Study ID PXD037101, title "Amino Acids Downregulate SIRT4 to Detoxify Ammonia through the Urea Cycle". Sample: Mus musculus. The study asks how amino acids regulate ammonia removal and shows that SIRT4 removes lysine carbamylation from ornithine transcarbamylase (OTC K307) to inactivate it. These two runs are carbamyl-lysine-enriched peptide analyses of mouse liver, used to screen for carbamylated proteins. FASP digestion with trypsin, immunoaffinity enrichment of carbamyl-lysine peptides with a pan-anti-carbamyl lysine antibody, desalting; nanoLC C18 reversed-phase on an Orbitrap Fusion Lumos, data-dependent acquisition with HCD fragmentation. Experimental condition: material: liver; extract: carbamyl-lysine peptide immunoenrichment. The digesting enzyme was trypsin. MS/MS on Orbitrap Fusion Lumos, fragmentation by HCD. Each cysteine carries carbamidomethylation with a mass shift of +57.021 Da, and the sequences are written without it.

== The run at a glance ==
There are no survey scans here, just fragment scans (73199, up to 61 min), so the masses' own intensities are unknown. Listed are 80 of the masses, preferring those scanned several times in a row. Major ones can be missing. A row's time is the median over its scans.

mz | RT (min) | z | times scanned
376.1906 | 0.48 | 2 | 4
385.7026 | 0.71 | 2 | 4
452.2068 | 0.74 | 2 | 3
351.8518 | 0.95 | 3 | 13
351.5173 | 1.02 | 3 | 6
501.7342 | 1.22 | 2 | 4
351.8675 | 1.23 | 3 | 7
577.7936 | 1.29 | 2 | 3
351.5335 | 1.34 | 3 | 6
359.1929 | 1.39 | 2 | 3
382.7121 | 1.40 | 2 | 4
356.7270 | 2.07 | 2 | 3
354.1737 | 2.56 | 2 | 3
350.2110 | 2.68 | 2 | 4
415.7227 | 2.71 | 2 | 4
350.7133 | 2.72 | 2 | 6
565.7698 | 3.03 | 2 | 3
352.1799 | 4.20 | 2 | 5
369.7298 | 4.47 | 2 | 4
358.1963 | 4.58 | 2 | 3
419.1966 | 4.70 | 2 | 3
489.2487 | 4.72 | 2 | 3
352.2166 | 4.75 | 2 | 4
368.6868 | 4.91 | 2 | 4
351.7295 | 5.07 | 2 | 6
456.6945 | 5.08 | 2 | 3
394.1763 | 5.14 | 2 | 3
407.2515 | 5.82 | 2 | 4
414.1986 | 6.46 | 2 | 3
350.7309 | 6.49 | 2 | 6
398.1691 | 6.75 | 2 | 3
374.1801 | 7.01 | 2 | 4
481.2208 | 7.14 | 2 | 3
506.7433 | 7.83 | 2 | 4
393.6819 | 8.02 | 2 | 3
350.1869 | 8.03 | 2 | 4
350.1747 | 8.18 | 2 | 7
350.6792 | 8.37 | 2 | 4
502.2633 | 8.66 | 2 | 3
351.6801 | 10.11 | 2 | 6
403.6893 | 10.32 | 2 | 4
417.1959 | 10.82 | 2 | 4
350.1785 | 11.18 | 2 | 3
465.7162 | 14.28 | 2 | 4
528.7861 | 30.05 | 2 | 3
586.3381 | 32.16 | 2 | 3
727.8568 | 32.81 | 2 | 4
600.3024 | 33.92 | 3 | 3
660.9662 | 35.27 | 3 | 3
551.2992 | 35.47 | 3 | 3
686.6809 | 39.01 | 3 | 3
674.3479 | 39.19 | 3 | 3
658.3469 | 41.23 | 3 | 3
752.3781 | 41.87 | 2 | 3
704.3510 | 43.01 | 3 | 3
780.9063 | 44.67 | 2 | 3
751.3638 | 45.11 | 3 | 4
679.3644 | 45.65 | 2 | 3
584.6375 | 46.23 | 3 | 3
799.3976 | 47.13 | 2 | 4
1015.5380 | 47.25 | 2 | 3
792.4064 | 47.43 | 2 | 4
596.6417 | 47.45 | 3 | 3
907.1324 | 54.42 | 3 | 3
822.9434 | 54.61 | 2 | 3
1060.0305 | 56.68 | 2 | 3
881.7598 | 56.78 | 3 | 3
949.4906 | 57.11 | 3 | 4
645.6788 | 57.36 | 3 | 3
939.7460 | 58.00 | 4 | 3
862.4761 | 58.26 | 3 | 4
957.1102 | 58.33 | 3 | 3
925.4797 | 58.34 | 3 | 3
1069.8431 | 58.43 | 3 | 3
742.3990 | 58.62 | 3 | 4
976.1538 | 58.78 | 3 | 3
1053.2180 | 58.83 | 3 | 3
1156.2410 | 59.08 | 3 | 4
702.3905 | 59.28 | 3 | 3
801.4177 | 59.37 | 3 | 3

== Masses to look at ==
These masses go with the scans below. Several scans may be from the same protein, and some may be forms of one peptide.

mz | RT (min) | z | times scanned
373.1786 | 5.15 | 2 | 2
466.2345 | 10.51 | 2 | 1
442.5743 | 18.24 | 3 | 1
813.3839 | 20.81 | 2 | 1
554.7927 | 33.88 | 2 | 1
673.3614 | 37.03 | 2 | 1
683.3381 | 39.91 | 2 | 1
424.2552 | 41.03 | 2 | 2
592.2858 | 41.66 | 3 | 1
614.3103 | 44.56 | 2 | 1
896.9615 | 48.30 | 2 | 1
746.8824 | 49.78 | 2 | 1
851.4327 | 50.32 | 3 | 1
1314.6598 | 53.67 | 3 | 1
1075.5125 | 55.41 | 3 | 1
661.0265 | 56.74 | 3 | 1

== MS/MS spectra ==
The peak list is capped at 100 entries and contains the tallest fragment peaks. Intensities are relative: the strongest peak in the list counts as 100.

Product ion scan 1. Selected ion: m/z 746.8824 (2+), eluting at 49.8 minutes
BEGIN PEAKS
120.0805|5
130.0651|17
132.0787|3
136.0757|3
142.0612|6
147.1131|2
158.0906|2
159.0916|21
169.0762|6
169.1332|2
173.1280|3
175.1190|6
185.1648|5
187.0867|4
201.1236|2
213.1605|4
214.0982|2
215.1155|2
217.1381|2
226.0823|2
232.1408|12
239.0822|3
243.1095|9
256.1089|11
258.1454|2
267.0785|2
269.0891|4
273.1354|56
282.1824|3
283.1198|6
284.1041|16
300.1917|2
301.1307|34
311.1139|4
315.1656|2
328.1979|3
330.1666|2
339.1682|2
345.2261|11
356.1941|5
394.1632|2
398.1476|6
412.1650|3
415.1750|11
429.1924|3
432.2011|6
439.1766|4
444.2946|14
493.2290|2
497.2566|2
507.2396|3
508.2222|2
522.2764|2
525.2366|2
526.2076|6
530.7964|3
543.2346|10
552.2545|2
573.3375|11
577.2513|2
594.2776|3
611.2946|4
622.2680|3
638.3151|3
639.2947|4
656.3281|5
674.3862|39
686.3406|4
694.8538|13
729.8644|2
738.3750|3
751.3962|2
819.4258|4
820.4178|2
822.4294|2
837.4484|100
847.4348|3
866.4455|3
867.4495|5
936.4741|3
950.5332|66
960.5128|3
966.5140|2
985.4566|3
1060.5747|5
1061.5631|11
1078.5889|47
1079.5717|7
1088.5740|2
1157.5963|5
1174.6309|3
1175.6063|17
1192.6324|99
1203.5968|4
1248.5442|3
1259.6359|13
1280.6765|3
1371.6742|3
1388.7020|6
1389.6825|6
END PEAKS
Peptide: NWNQLYTEVLGR - high, 99%
Peak labels: y1 at 175.1190 | y2 at 232.1408 | y3 at 345.2261 | y4 at 444.2946 | y5 at 573.3375 | y6 at 674.3862 | y7 at 837.4484 | y8 at 950.5332 | y9 at 1078.5889 | y10 at 1192.6324 | b2 at 301.1307 | b3 at 415.1750 | b4 at 543.2346 | y1-NH3 at 158.0906 | y2-NH3 at 215.1155 | y3-NH3 at 328.1979 | y7-NH3 at 820.4178 | y9-H2O at 1060.5747 | y9-NH3 at 1061.5631 | y9-H2O++ at 530.7964 | y10-H2O at 1174.6309 | y10-NH3 at 1175.6063 | b2-H2O at 283.1198 | b2-NH3 at 284.1041 | b3-NH3 at 398.1476 | b4-NH3 at 526.2076 | b5-NH3 at 639.2947 | a2 at 273.1354 | prec-NH3++ at 738.3750 | VL-CO internal at 185.1648 | VL internal at 213.1605 | NQ internal at 243.1095 | TEV internal at 330.1666 | NQL internal at 356.1941 | YTE internal at 394.1632 | WNQ internal at 429.1924 | YTEV internal at 493.2290 | imm. Y at 136.0757 | imm. W at 159.0916

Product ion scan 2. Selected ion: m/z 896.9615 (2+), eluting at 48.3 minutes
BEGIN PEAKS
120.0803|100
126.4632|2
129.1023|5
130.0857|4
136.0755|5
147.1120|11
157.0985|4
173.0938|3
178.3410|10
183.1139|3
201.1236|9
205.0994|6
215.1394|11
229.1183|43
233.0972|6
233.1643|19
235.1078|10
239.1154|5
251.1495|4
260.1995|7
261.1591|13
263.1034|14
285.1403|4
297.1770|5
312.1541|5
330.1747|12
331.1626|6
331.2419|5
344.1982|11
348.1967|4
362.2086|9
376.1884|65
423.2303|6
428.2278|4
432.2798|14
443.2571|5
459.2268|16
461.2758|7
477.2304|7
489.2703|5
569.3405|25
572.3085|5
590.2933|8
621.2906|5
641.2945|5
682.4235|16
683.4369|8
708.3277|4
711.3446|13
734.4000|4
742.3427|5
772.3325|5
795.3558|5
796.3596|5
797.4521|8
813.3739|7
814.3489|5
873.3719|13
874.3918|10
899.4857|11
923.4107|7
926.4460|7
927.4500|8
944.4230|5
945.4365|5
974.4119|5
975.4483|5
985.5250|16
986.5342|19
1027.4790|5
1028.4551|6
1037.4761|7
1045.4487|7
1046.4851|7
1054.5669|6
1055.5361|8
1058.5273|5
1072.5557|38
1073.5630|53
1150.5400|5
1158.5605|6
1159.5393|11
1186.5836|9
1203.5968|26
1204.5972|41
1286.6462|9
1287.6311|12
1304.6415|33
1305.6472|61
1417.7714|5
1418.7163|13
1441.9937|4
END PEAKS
Peptide: LDFLTMSSTDLHTALK - high, 99%
Peak labels: y1 at 147.1120 | y2 at 260.1995 | y4 at 432.2798 | y5 at 569.3405 | y6 at 682.4235 | y7 at 797.4521 | y9 at 985.5250 | y10 at 1072.5557 | y11 at 1203.5968 | y12 at 1304.6415 | b2 at 229.1183 | b3 at 376.1884 | b4 at 489.2703 | y1-H2O at 129.1023 | y1-NH3 at 130.0857 | y10-H2O at 1054.5669 | y10-NH3 at 1055.5361 | y11-NH3 at 1186.5836 | y12-H2O at 1286.6462 | y12-NH3 at 1287.6311 | b5-H2O at 572.3085 | a2 at 201.1236 | a3 at 348.1967 | a4 at 461.2758 | TA internal at 173.0938 | TM-CO internal at 205.0994 | LT internal at 215.1394 | TM internal at 233.0972 | FL-CO internal at 233.1643 | DF-CO internal at 235.1078 | HT internal at 239.1154 | LH internal at 251.1495 | FL internal at 261.1591 | DF internal at 263.1034 | FLT-H2O internal at 344.1982 | FLT internal at 362.2086 | DFLT internal at 477.2304 | imm. F at 120.0803 | y9 M+1 at 986.5342

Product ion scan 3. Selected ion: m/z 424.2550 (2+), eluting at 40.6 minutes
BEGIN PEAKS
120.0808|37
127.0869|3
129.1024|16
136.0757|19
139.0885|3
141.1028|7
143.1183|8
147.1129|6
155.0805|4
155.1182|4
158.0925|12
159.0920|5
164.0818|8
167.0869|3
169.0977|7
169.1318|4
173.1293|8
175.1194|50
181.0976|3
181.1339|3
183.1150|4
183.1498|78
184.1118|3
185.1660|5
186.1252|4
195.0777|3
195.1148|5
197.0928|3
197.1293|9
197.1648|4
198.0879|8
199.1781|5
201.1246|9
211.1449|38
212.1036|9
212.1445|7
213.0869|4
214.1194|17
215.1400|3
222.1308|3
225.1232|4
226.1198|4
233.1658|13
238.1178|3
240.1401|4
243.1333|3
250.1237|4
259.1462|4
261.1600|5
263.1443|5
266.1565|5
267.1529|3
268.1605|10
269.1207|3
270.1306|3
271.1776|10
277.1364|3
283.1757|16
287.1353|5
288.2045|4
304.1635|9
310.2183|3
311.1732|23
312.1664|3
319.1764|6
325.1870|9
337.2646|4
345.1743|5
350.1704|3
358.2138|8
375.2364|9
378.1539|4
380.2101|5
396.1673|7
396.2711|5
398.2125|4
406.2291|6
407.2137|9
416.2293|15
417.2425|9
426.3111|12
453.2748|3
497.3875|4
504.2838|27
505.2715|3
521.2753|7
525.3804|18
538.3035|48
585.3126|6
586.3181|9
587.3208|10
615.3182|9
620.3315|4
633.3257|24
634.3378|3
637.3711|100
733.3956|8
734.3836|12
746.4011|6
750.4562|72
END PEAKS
Peptide: PLVYSLR - high, 99%
Peak labels: y1 at 175.1194 | y2 at 288.2045 | y3 at 375.2364 | y4 at 538.3035 | y5 at 637.3711 | y6 at 750.4562 | b2 at 211.1449 | b3 at 310.2183 | y1-NH3 at 158.0925 | y2-NH3 at 271.1776 | y3-NH3 at 358.2138 | y4-NH3 at 521.2753 | a2 at 183.1498 | SL-CO internal at 173.1293 | SL-H2O internal at 183.1150 | SL internal at 201.1246 | VYS internal at 350.1704 | imm. Y at 136.0757

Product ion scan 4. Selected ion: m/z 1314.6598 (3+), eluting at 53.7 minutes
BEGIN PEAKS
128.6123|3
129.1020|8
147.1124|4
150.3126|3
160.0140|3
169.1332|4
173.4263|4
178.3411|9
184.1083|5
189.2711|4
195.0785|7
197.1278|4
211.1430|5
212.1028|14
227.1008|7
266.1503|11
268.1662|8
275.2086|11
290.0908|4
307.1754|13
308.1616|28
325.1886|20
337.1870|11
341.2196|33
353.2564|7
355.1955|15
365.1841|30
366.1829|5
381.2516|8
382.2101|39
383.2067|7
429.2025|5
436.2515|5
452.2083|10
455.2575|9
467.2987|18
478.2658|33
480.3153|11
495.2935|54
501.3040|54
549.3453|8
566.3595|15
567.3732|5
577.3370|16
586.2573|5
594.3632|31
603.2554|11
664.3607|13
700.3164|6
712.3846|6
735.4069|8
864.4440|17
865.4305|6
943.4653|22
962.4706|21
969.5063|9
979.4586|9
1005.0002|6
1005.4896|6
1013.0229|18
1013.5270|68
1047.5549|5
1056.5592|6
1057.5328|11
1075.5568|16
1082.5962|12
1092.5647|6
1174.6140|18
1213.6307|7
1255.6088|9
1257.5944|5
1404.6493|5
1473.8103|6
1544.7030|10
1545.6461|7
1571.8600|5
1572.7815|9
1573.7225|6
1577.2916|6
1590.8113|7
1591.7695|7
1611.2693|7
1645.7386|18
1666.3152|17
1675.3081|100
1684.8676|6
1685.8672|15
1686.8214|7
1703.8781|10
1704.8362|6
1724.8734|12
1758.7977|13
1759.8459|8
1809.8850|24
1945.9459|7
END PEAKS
Peptide: NPLGLVPVLENSQGHLVTESVITCEYLDEAYPEKK - fairly high, 90%
Peak labels: y1 at 147.1124 | y2 at 275.2086 | y4 at 501.3040 | y5 at 664.3607 | y6 at 735.4069 | y7 at 864.4440 | y8 at 979.4586 | y9 at 1092.5647 | y10 at 1255.6088 | y12 at 1544.7030 | y13 at 1645.7386 | y14 at 1758.7977 | b2 at 212.1028 | b3 at 325.1886 | b4 at 382.2101 | b5 at 495.2935 | b6 at 594.3632 | y1-H2O at 129.1020 | y29-NH3++ at 1666.3152 | b2-NH3 at 195.0785 | b3-H2O at 307.1754 | b3-NH3 at 308.1616 | b4-NH3 at 365.1841 | b5-NH3 at 478.2658 | b6-NH3 at 577.3370 | a2 at 184.1083 | a5 at 467.2987 | PLG internal at 268.1662 | PEK-H2O internal at 337.1870 | PEK internal at 355.1955 | PLGL internal at 381.2516 | PLGLV internal at 480.3153

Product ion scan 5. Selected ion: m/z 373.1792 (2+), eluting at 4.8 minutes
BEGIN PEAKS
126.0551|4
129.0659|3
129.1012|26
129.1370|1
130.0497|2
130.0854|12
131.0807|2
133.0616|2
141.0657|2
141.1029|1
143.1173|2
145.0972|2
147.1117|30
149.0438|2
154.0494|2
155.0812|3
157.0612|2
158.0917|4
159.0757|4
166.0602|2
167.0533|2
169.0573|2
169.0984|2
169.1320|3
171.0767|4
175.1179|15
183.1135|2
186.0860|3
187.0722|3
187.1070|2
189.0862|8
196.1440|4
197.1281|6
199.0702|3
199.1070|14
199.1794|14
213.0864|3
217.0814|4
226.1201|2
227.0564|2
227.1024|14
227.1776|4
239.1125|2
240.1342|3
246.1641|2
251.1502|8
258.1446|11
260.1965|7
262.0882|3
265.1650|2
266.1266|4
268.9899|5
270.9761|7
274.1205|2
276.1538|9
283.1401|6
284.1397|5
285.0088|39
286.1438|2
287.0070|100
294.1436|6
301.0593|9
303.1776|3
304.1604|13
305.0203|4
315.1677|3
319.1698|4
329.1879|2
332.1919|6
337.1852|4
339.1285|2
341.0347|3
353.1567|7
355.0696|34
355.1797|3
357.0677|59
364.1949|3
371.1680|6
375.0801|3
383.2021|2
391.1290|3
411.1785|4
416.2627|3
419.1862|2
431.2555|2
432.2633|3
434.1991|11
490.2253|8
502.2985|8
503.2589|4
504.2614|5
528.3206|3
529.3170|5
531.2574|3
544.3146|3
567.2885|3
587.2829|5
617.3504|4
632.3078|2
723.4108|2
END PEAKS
Peptide: GTPADER - fairly high, 90%
Peak labels: y1 at 175.1179 | y2 at 304.1604 | y3 at 419.1862 | y4 at 490.2253 | y5 at 587.2829 | y5++ at 294.1436 | b2 at 159.0757 | y1-NH3 at 158.0917 | b2-H2O at 141.0657 | a2 at 131.0807

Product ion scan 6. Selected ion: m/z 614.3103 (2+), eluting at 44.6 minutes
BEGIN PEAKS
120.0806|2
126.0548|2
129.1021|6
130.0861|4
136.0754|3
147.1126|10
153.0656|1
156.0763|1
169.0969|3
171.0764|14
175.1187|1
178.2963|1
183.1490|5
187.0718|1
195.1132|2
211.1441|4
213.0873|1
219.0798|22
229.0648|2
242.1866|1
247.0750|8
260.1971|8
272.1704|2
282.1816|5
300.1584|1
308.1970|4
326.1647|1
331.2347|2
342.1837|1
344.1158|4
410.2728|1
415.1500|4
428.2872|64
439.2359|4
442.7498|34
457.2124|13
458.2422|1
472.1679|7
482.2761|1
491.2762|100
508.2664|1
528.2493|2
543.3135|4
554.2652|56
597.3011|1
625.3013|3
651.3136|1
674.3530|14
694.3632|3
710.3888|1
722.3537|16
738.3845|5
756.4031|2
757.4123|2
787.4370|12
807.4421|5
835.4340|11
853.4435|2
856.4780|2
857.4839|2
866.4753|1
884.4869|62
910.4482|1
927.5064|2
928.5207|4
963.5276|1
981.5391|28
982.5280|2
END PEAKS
Peptide: DMPPLMDPALK - high, 99%
Peak labels: y1 at 147.1126 | y2 at 260.1971 | y3 at 331.2347 | y4 at 428.2872 | y5 at 543.3135 | y6 at 674.3530 | y7 at 787.4370 | y8 at 884.4869 | y8++ at 442.7498 | y9 at 981.5391 | y9++ at 491.2762 | b2 at 247.0750 | b5 at 554.2652 | y1-H2O at 129.1021 | y1-NH3 at 130.0861 | y2-H2O at 242.1866 | y8-H2O at 866.4753 | y9-H2O at 963.5276 | y9-H2O++ at 482.2761 | b2-H2O at 229.0648 | a2 at 219.0798 | PA internal at 169.0969 | PL-CO internal at 183.1490 | PP internal at 195.1132 | PL internal at 211.1441 | DP internal at 213.0873 | PAL internal at 282.1816 | PPL internal at 308.1970 | PLM internal at 342.1837 | MPPL internal at 439.2359 | PLMD internal at 457.2124 | PLMDPA internal at 625.3013 | PPLMDP internal at 651.3136

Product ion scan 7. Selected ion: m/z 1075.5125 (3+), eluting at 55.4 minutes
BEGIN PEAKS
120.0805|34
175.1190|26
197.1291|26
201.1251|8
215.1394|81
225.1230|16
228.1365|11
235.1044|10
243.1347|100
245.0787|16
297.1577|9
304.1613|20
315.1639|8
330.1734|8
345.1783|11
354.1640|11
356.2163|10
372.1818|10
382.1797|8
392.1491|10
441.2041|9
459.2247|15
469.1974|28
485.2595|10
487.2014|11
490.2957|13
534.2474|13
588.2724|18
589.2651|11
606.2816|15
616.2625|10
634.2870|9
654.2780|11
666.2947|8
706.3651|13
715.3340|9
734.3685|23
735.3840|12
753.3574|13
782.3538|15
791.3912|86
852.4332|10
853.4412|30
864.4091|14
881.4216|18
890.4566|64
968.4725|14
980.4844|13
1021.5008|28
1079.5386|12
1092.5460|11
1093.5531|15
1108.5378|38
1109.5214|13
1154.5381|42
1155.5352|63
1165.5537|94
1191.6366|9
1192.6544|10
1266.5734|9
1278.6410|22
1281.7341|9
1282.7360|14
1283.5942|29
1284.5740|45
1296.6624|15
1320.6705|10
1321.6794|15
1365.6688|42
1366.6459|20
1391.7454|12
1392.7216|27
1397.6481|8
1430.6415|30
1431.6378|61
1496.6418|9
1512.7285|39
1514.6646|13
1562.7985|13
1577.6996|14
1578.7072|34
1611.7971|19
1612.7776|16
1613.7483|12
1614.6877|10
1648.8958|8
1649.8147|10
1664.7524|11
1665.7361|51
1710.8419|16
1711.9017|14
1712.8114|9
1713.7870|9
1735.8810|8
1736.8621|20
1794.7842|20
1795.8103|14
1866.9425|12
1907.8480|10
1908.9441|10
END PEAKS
Peptide: EIEDFVQSSGEHGVVVFSLGSMVGSITEER - fairly high, 90%
Peak labels: y1 at 175.1190 | y2 at 304.1613 | y4 at 534.2474 | y6 at 734.3685 | y7 at 791.3912 | y8 at 890.4566 | y9 at 1021.5008 | y10 at 1108.5378 | y11 at 1165.5537 | y12 at 1278.6410 | y13 at 1365.6688 | y14 at 1512.7285 | y15 at 1611.7971 | y18 at 1866.9425 | b2 at 243.1347 | b3 at 372.1818 | b4 at 487.2014 | b14 at 1514.6646 | b15 at 1613.7483 | b16 at 1712.8114 | y5-H2O++ at 315.1639 | b2-H2O at 225.1230 | b3-H2O at 354.1640 | b4-H2O at 469.1974 | b5-H2O at 616.2625 | b6-H2O at 715.3340 | b14-H2O at 1496.6418 | a2 at 215.1394 | prec++ at 1612.7776 | SL internal at 201.1251 | VQ internal at 228.1365 | ED internal at 245.0787 | SLGS internal at 345.1783 | imm. F at 120.0805
Looks chimeric with: IEIESFFEGEDFSETLTR/2 at m/z 1075.00, with b3 at 356.2163 | b4 at 485.2595 | y4 at 490.2957 | y7 at 853.4412 | y8 at 968.4725 | y10 at 1154.5381 | y12 at 1430.6415 | y14 at 1664.7524

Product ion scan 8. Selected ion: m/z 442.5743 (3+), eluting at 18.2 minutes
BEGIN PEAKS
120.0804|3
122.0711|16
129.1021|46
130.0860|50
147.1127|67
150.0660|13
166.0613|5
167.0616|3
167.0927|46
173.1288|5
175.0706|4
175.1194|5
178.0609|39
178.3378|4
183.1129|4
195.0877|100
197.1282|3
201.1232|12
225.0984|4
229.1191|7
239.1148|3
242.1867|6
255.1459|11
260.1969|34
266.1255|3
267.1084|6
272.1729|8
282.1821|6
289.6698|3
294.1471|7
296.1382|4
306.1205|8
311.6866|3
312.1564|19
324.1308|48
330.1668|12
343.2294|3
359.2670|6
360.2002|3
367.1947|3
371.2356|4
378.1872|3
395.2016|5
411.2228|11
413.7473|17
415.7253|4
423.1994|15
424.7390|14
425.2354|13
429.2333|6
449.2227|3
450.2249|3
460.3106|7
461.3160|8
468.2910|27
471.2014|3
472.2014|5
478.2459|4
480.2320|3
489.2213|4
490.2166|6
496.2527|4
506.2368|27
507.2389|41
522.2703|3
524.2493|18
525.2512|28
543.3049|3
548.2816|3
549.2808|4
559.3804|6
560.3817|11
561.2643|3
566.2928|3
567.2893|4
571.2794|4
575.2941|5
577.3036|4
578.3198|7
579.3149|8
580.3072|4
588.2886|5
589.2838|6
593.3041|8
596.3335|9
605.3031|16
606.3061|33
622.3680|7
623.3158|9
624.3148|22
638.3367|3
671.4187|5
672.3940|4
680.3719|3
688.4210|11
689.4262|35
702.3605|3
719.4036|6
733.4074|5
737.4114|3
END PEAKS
Peptide: HSSPLAHQPVPR - fairly high, 90%
Peak labels: y1 at 175.1194 | y2 at 272.1729 | y3 at 371.2356 | y4 at 468.2910 | y6 at 733.4074 | b2 at 225.0984 | b5 at 522.2703 | b6 at 593.3041 | b9++ at 478.2459 | y2-NH3 at 255.1459 | y5-NH3 at 579.3149 | b6-H2O at 575.2941 | b11-H2O++ at 567.2893
Looks chimeric with: GHEVTVLK/2 at m/z 441.76, with y1 at 147.1127 | b2 at 195.0877 | y2 at 260.1969 | b3 at 324.1308 | y3 at 359.2670 | b4 at 423.1994 | y4 at 460.3106 | b5 at 524.2493 | y5 at 559.3804 | b6 at 623.3158 | y6 at 688.4210

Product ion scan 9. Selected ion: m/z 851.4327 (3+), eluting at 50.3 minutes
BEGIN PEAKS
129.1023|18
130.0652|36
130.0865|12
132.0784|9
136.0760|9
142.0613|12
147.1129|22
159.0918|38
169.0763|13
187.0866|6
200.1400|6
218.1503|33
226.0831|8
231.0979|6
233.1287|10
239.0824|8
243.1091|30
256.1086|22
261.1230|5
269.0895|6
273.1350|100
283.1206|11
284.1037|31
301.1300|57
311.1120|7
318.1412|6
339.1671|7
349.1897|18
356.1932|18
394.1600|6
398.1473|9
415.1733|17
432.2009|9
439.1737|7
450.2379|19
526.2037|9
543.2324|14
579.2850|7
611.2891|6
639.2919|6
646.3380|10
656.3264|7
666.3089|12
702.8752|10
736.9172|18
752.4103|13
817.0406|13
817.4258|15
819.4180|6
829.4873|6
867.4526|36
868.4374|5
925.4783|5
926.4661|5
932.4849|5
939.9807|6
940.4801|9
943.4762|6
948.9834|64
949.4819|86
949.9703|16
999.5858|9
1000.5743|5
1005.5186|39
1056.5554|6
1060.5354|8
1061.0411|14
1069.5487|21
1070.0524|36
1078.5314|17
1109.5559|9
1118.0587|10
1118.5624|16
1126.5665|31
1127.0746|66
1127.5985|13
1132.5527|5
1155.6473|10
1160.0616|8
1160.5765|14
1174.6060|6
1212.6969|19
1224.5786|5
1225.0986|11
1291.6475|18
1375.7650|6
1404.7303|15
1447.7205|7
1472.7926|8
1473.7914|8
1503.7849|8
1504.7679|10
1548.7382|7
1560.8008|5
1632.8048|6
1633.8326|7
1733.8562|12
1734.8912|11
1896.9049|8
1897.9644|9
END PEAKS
Compared with scan 1, this peptide measures about 1059.53 Da heavier. The peaks in common include that scan's b2, b3 and b4. Shifted by that mass: scan 1's y2 to 1291.6475 (y12 here), y3 to 1404.7303 (y13 here).
Peptide: NWNQLYTEVLGRPTTLSETMAK - high, 99%
Peak labels: y1 at 147.1129 | y2 at 218.1503 | y3 at 349.1897 | y4 at 450.2379 | y5 at 579.2850 | y6 at 666.3089 | y10 at 1078.5314 | y12 at 1291.6475 | y12++ at 646.3380 | y13 at 1404.7303 | y13++ at 702.8752 | y14++ at 752.4103 | y16++ at 867.4526 | y17++ at 948.9834 | y18++ at 1005.5186 | y19++ at 1069.5487 | y20++ at 1126.5665 | b2 at 301.1300 | b3 at 415.1733 | b4 at 543.2324 | b5 at 656.3264 | y1-H2O at 129.1023 | y1-NH3 at 130.0865 | y2-H2O at 200.1400 | y10-H2O at 1060.5354 | y17-H2O++ at 939.9807 | y17-NH3++ at 940.4801 | y19-NH3++ at 1061.0411 | y20-NH3++ at 1118.0587 | b2-H2O at 283.1206 | b2-NH3 at 284.1037 | b3-NH3 at 398.1473 | b4-NH3 at 526.2037 | b5-NH3 at 639.2919 | a2 at 273.1350 | TE internal at 231.0979 | NQ internal at 243.1091 | NQL internal at 356.1932 | YTE internal at 394.1600 | imm. Y at 136.0760 | imm. W at 159.0918 | y17++ M+1 at 949.4819 | y19++ M+1 at 1070.0524 | y20-NH3++ M+1 at 1118.5624 | y20++ M+1 at 1127.0746

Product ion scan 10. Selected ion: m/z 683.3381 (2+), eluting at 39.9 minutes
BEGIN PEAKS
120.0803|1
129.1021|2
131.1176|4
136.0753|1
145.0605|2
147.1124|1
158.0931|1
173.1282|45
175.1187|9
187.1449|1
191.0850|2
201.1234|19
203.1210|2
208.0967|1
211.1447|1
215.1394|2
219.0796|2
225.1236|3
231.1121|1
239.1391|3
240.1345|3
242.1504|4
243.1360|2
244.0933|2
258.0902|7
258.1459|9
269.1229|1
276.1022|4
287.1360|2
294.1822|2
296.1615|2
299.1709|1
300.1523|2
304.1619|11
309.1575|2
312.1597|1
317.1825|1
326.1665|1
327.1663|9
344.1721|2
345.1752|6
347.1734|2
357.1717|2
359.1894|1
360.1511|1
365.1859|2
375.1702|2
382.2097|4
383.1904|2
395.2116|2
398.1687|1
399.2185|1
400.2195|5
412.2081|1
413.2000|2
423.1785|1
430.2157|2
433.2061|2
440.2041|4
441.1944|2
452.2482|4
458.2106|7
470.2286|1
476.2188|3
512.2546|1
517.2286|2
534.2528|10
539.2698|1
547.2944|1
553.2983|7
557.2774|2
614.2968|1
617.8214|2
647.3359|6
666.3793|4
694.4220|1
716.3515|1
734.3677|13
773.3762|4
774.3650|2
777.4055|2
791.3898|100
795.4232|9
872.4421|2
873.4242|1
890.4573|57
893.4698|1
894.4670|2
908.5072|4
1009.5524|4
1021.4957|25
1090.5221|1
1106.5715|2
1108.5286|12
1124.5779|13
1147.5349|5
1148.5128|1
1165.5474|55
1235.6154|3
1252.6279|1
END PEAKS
Against scan 7, this peptide measures about 1858.85 Da lighter. Recurring here: that scan's y2, y4, y6, y7, y8, y9, y10 and y11.
Peptide: SLGSMVGSITEER - high, 99%
Peak labels: y1 at 175.1187 | y2 at 304.1619 | y3 at 433.2061 | y4 at 534.2528 | y5 at 647.3359 | y6 at 734.3677 | y7 at 791.3898 | y8 at 890.4573 | y9 at 1021.4957 | y10 at 1108.5286 | y11 at 1165.5474 | b2 at 201.1234 | b3 at 258.1459 | b4 at 345.1752 | b5 at 476.2188 | y1-NH3 at 158.0931 | y2-NH3 at 287.1360 | y4-NH3 at 517.2286 | y6-H2O at 716.3515 | y7-H2O at 773.3762 | y7-NH3 at 774.3650 | y8-H2O at 872.4421 | y8-NH3 at 873.4242 | y10-H2O at 1090.5221 | y11-H2O at 1147.5349 | b3-H2O at 240.1345 | b4-H2O at 327.1663 | b5-H2O at 458.2106 | b6-H2O at 557.2774 | b7-H2O at 614.2968 | a2 at 173.1282 | a4 at 317.1825 | GS internal at 145.0605 | IT-CO internal at 187.1449 | SM-CO internal at 191.0850 | IT internal at 215.1394 | SM internal at 219.0796 | GSM-H2O internal at 258.0902 | GSM internal at 276.1022 | GSIT internal at 359.1894 | GSMV internal at 375.1702

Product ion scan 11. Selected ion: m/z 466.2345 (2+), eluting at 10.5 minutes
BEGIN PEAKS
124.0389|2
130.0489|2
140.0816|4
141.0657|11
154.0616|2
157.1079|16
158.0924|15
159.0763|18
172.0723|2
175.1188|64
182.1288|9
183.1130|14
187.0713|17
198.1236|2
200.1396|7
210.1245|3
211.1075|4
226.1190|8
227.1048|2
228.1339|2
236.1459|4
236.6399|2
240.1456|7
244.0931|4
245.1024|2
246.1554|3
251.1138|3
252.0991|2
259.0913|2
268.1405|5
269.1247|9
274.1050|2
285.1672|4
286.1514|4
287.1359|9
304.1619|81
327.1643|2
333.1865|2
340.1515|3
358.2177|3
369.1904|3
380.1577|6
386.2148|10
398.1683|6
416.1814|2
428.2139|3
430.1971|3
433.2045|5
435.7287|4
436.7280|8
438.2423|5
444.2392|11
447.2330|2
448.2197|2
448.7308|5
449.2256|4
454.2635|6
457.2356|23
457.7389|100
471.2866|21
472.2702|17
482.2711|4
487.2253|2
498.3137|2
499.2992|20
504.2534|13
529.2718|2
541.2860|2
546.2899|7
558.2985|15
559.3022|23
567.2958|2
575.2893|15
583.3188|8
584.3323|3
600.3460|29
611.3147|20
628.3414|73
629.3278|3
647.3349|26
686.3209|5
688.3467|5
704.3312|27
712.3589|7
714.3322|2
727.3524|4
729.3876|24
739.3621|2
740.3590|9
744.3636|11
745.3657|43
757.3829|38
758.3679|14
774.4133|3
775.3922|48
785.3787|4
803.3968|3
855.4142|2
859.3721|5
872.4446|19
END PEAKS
Peptide: QVEAGNTGR - high, 99%
Peak labels: y1 at 175.1188 | y3 at 333.1865 | y4 at 447.2330 | y5 at 504.2534 | y6 at 575.2893 | y7 at 704.3312 | y8 at 803.3968 | b2 at 228.1339 | b4 at 428.2139 | y1-H2O at 157.1079 | y1-NH3 at 158.0924 | y5-NH3 at 487.2253 | y7-H2O at 686.3209 | b2-H2O at 210.1245 | b2-NH3 at 211.1075 | b3-NH3 at 340.1515 | a2 at 200.1396

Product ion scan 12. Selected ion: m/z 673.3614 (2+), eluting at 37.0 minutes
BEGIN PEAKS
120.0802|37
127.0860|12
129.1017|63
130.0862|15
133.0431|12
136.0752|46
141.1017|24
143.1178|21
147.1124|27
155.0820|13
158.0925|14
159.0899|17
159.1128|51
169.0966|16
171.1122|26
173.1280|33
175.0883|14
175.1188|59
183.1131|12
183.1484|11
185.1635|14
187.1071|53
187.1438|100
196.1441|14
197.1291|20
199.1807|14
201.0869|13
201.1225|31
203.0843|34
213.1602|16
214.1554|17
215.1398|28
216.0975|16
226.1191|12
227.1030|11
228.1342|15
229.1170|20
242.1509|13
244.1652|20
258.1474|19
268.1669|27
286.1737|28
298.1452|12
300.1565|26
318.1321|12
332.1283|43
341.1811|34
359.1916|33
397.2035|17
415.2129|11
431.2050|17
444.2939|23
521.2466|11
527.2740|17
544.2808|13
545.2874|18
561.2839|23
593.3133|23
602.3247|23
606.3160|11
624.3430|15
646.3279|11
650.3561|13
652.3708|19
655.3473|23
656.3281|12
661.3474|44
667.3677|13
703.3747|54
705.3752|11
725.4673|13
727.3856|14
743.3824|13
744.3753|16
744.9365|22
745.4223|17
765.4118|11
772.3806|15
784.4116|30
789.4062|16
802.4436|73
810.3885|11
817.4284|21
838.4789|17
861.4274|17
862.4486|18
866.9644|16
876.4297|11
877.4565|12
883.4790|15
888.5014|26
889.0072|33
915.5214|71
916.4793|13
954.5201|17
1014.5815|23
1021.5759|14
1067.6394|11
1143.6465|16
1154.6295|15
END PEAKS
Peptide: MAEVLVTGEQLR - high, 99%
Peak labels: y1 at 175.1188 | y5 at 602.3247 | y6 at 703.3747 | y7 at 802.4436 | y8 at 915.5214 | y9 at 1014.5815 | y10 at 1143.6465 | b2 at 203.0843 | b3 at 332.1283 | b5 at 544.2808 | y1-NH3 at 158.0925 | a2 at 175.0883

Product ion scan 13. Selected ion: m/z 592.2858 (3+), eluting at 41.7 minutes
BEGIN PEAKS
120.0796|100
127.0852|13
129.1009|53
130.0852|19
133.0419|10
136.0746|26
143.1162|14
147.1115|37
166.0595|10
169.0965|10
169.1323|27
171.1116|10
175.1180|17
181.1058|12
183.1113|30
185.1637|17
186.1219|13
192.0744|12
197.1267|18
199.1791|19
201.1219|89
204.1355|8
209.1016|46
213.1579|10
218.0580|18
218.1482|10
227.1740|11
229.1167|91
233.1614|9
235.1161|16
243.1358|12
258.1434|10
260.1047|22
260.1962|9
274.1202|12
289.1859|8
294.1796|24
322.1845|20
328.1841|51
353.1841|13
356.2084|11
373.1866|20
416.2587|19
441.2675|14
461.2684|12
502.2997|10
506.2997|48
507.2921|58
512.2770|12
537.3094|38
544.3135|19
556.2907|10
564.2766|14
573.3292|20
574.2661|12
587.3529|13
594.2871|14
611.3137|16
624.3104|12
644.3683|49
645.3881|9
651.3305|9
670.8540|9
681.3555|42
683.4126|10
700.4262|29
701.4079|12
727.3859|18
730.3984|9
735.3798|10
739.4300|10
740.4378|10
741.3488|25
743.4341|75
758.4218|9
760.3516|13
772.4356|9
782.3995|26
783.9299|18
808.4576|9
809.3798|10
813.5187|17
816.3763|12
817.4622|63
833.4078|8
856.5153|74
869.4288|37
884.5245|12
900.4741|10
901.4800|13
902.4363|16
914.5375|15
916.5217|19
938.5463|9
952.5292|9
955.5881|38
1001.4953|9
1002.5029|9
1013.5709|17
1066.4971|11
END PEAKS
Peptide: EVEDGDKFIFNADFK at M+1 - medium, 80% / other - very low, 20%
Peak labels: y1 at 147.1115 | y2 at 294.1796 | y5 at 594.2871 | y6 at 741.3488 | y8 at 1001.4953 | y11++ at 651.3305 | b2 at 229.1167 | y1-H2O at 129.1009 | y1-NH3 at 130.0852 | y9-H2O++ at 556.2907 | a2 at 201.1219 | imm. F at 120.0796 | y8 M+1 at 1002.5029

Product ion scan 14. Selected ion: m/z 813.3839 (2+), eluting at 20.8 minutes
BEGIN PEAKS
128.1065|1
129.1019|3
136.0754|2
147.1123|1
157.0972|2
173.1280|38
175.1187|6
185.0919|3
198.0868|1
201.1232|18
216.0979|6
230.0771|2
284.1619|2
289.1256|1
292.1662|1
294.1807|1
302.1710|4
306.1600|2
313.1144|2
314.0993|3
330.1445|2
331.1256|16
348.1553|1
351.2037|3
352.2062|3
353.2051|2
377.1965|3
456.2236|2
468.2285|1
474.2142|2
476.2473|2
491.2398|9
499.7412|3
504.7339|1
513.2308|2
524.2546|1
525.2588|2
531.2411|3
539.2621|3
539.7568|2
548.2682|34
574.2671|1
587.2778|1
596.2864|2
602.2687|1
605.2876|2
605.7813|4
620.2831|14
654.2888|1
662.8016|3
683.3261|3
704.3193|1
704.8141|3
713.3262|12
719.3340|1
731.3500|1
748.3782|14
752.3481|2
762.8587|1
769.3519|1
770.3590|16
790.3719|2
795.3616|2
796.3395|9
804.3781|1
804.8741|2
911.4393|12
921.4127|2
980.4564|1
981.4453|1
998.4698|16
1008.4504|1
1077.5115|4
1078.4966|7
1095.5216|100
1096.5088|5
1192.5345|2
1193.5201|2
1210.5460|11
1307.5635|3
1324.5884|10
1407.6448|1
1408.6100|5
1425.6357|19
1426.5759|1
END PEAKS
Peptide: TVTNDPSYKENAMR - high, 99%
Peak labels: y1 at 175.1187 | y2 at 306.1600 | y3 at 377.1965 | y4 at 491.2398 | y5 at 620.2831 | y6 at 748.3782 | y7 at 911.4393 | y7++ at 456.2236 | y8 at 998.4698 | y8++ at 499.7412 | y9 at 1095.5216 | y9++ at 548.2682 | y10 at 1210.5460 | y10++ at 605.7813 | y11 at 1324.5884 | y11++ at 662.8016 | y12 at 1425.6357 | y12++ at 713.3262 | y13++ at 762.8587 | b2 at 201.1232 | b3 at 302.1710 | b5 at 531.2411 | y4-NH3 at 474.2142 | y5-H2O at 602.2687 | y6-NH3 at 731.3500 | y8-H2O at 980.4564 | y8-NH3 at 981.4453 | y9-H2O at 1077.5115 | y9-NH3 at 1078.4966 | y9-H2O++ at 539.2621 | y9-NH3++ at 539.7568 | y10-H2O at 1192.5345 | y10-NH3 at 1193.5201 | y11-NH3 at 1307.5635 | y11-NH3++ at 654.2888 | y12-H2O at 1407.6448 | y12-NH3 at 1408.6100 | y12-H2O++ at 704.3193 | y12-NH3++ at 704.8141 | b3-H2O at 284.1619 | b5-H2O at 513.2308 | a2 at 173.1280 | prec-H2O++ at 804.3781 | prec-NH3++ at 804.8741 | PS-CO internal at 157.0972 | PS internal at 185.0919 | TN-H2O internal at 198.0868 | TN internal at 216.0979 | ND internal at 230.0771 | YK internal at 292.1662 | TND-H2O internal at 313.1144 | PSY-H2O internal at 330.1445 | TND internal at 331.1256 | PSY internal at 348.1553 | PSYK internal at 476.2473 | PSYKEN internal at 719.3340 | imm. Y at 136.0754

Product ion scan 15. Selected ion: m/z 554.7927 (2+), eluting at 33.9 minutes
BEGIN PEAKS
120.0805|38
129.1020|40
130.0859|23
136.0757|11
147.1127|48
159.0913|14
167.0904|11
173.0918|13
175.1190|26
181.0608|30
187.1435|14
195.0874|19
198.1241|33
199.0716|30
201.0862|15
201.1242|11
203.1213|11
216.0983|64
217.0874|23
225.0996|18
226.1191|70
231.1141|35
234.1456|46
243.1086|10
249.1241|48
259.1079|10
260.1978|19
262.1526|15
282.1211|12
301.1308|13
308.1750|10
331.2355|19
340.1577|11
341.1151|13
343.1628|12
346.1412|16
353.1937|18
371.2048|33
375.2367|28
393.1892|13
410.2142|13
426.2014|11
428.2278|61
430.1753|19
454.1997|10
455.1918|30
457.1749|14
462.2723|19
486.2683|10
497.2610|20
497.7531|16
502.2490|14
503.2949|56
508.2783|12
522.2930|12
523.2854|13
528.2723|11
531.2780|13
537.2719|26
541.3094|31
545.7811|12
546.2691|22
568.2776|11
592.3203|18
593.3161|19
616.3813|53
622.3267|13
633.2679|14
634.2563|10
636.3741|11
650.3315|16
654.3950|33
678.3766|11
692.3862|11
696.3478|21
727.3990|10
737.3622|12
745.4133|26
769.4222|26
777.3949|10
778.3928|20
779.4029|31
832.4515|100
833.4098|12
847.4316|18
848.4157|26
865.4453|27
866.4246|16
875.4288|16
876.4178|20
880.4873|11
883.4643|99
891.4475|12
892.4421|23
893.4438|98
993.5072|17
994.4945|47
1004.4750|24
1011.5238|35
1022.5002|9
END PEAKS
Peptide: PQNDLLGHSK - high, 99%
Peak labels: y1 at 147.1127 | y2 at 234.1456 | y3 at 371.2048 | y4 at 428.2278 | y5 at 541.3094 | y6 at 654.3950 | y7 at 769.4222 | y8 at 883.4643 | y9 at 1011.5238 | b2 at 226.1191 | b4 at 455.1918 | b5 at 568.2776 | y1-H2O at 129.1020 | y1-NH3 at 130.0859 | y3-H2O at 353.1937 | y4-H2O at 410.2142 | y5-H2O++ at 262.1526 | y8-H2O at 865.4453 | y9-H2O at 993.5072 | y9-NH3 at 994.4945 | y9-H2O++ at 497.2610 | y9-NH3++ at 497.7531 | a2 at 198.1241 | prec-H2O++ at 545.7811 | GHS internal at 282.1211 | LGH internal at 308.1750 | NDL internal at 343.1628

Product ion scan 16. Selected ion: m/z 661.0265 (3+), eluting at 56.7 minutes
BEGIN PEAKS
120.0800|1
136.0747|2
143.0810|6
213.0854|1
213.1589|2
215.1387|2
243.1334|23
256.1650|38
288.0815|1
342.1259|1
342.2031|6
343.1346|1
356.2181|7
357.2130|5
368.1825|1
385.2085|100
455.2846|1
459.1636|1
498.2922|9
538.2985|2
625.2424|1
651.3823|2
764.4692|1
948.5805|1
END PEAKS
Peptide: DGDFVLAESVAILLYLSR - fairly high, 90%
Peak labels: y4 at 538.2985 | y5 at 651.3823 | y6 at 764.4692 | y8 at 948.5805 | b3 at 288.0815 | imm. F at 120.0800 | imm. Y at 136.0747

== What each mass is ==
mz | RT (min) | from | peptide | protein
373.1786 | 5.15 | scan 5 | GTPADER | Kif13b
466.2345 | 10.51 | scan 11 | QVEAGNTGR | Eps15
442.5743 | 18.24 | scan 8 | HSSPLAHQPVPR | Kif13b
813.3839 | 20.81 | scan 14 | TVTNDPSYKENAMR | Ugt2b34
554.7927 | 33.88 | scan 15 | PQNDLLGHSK | Ugt2b34
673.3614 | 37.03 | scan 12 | MAEVLVTGEQLR | Deptor
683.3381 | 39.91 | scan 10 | SLGSMVGSITEER | Ugt2b34
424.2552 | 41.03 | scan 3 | PLVYSLR | Ugt2b34
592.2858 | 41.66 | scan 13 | EVEDGDKFIFNADFK at M+1 (uncertain) | Cul4a, if the peptide is right
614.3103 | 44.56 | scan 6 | DMPPLMDPALK | Gstt3
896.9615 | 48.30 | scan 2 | LDFLTMSSTDLHTALK | Ugt2b34
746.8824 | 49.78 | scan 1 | NWNQLYTEVLGR | Ugt2b34
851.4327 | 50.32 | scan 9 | NWNQLYTEVLGRPTTLSETMAK | Ugt2b34
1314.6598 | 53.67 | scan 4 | NPLGLVPVLENSQGHLVTESVITCEYLDEAYPEKK | Gsto1
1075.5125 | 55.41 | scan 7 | EIEDFVQSSGEHGVVVFSLGSMVGSITEER | Ugt2b34
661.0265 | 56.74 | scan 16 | DGDFVLAESVAILLYLSR | Gstt3

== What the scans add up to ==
- Scans 1, 2, 3, 7, 9, 10, 14 and 15: 8 peptides of UDP-glucuronosyltransferase (Ugt2b34, Q8K154). These scans cover residues 170-176, 234-255, 294-323, 361-370 and 418-447 of its 532 residues.
- Scans 5 and 8: 2 peptides of Kinesin family member 13B (Kif13b, A0A286YCV9). These scans cover residues 1239-1245 and 1479-1490 of its 1847 residues.
- Scans 6 and 16: 2 peptides of Glutathione S-transferase theta-3 (Gstt3, Q99L20). These scans cover residues 59-76 and 219-229 of its 241 residues.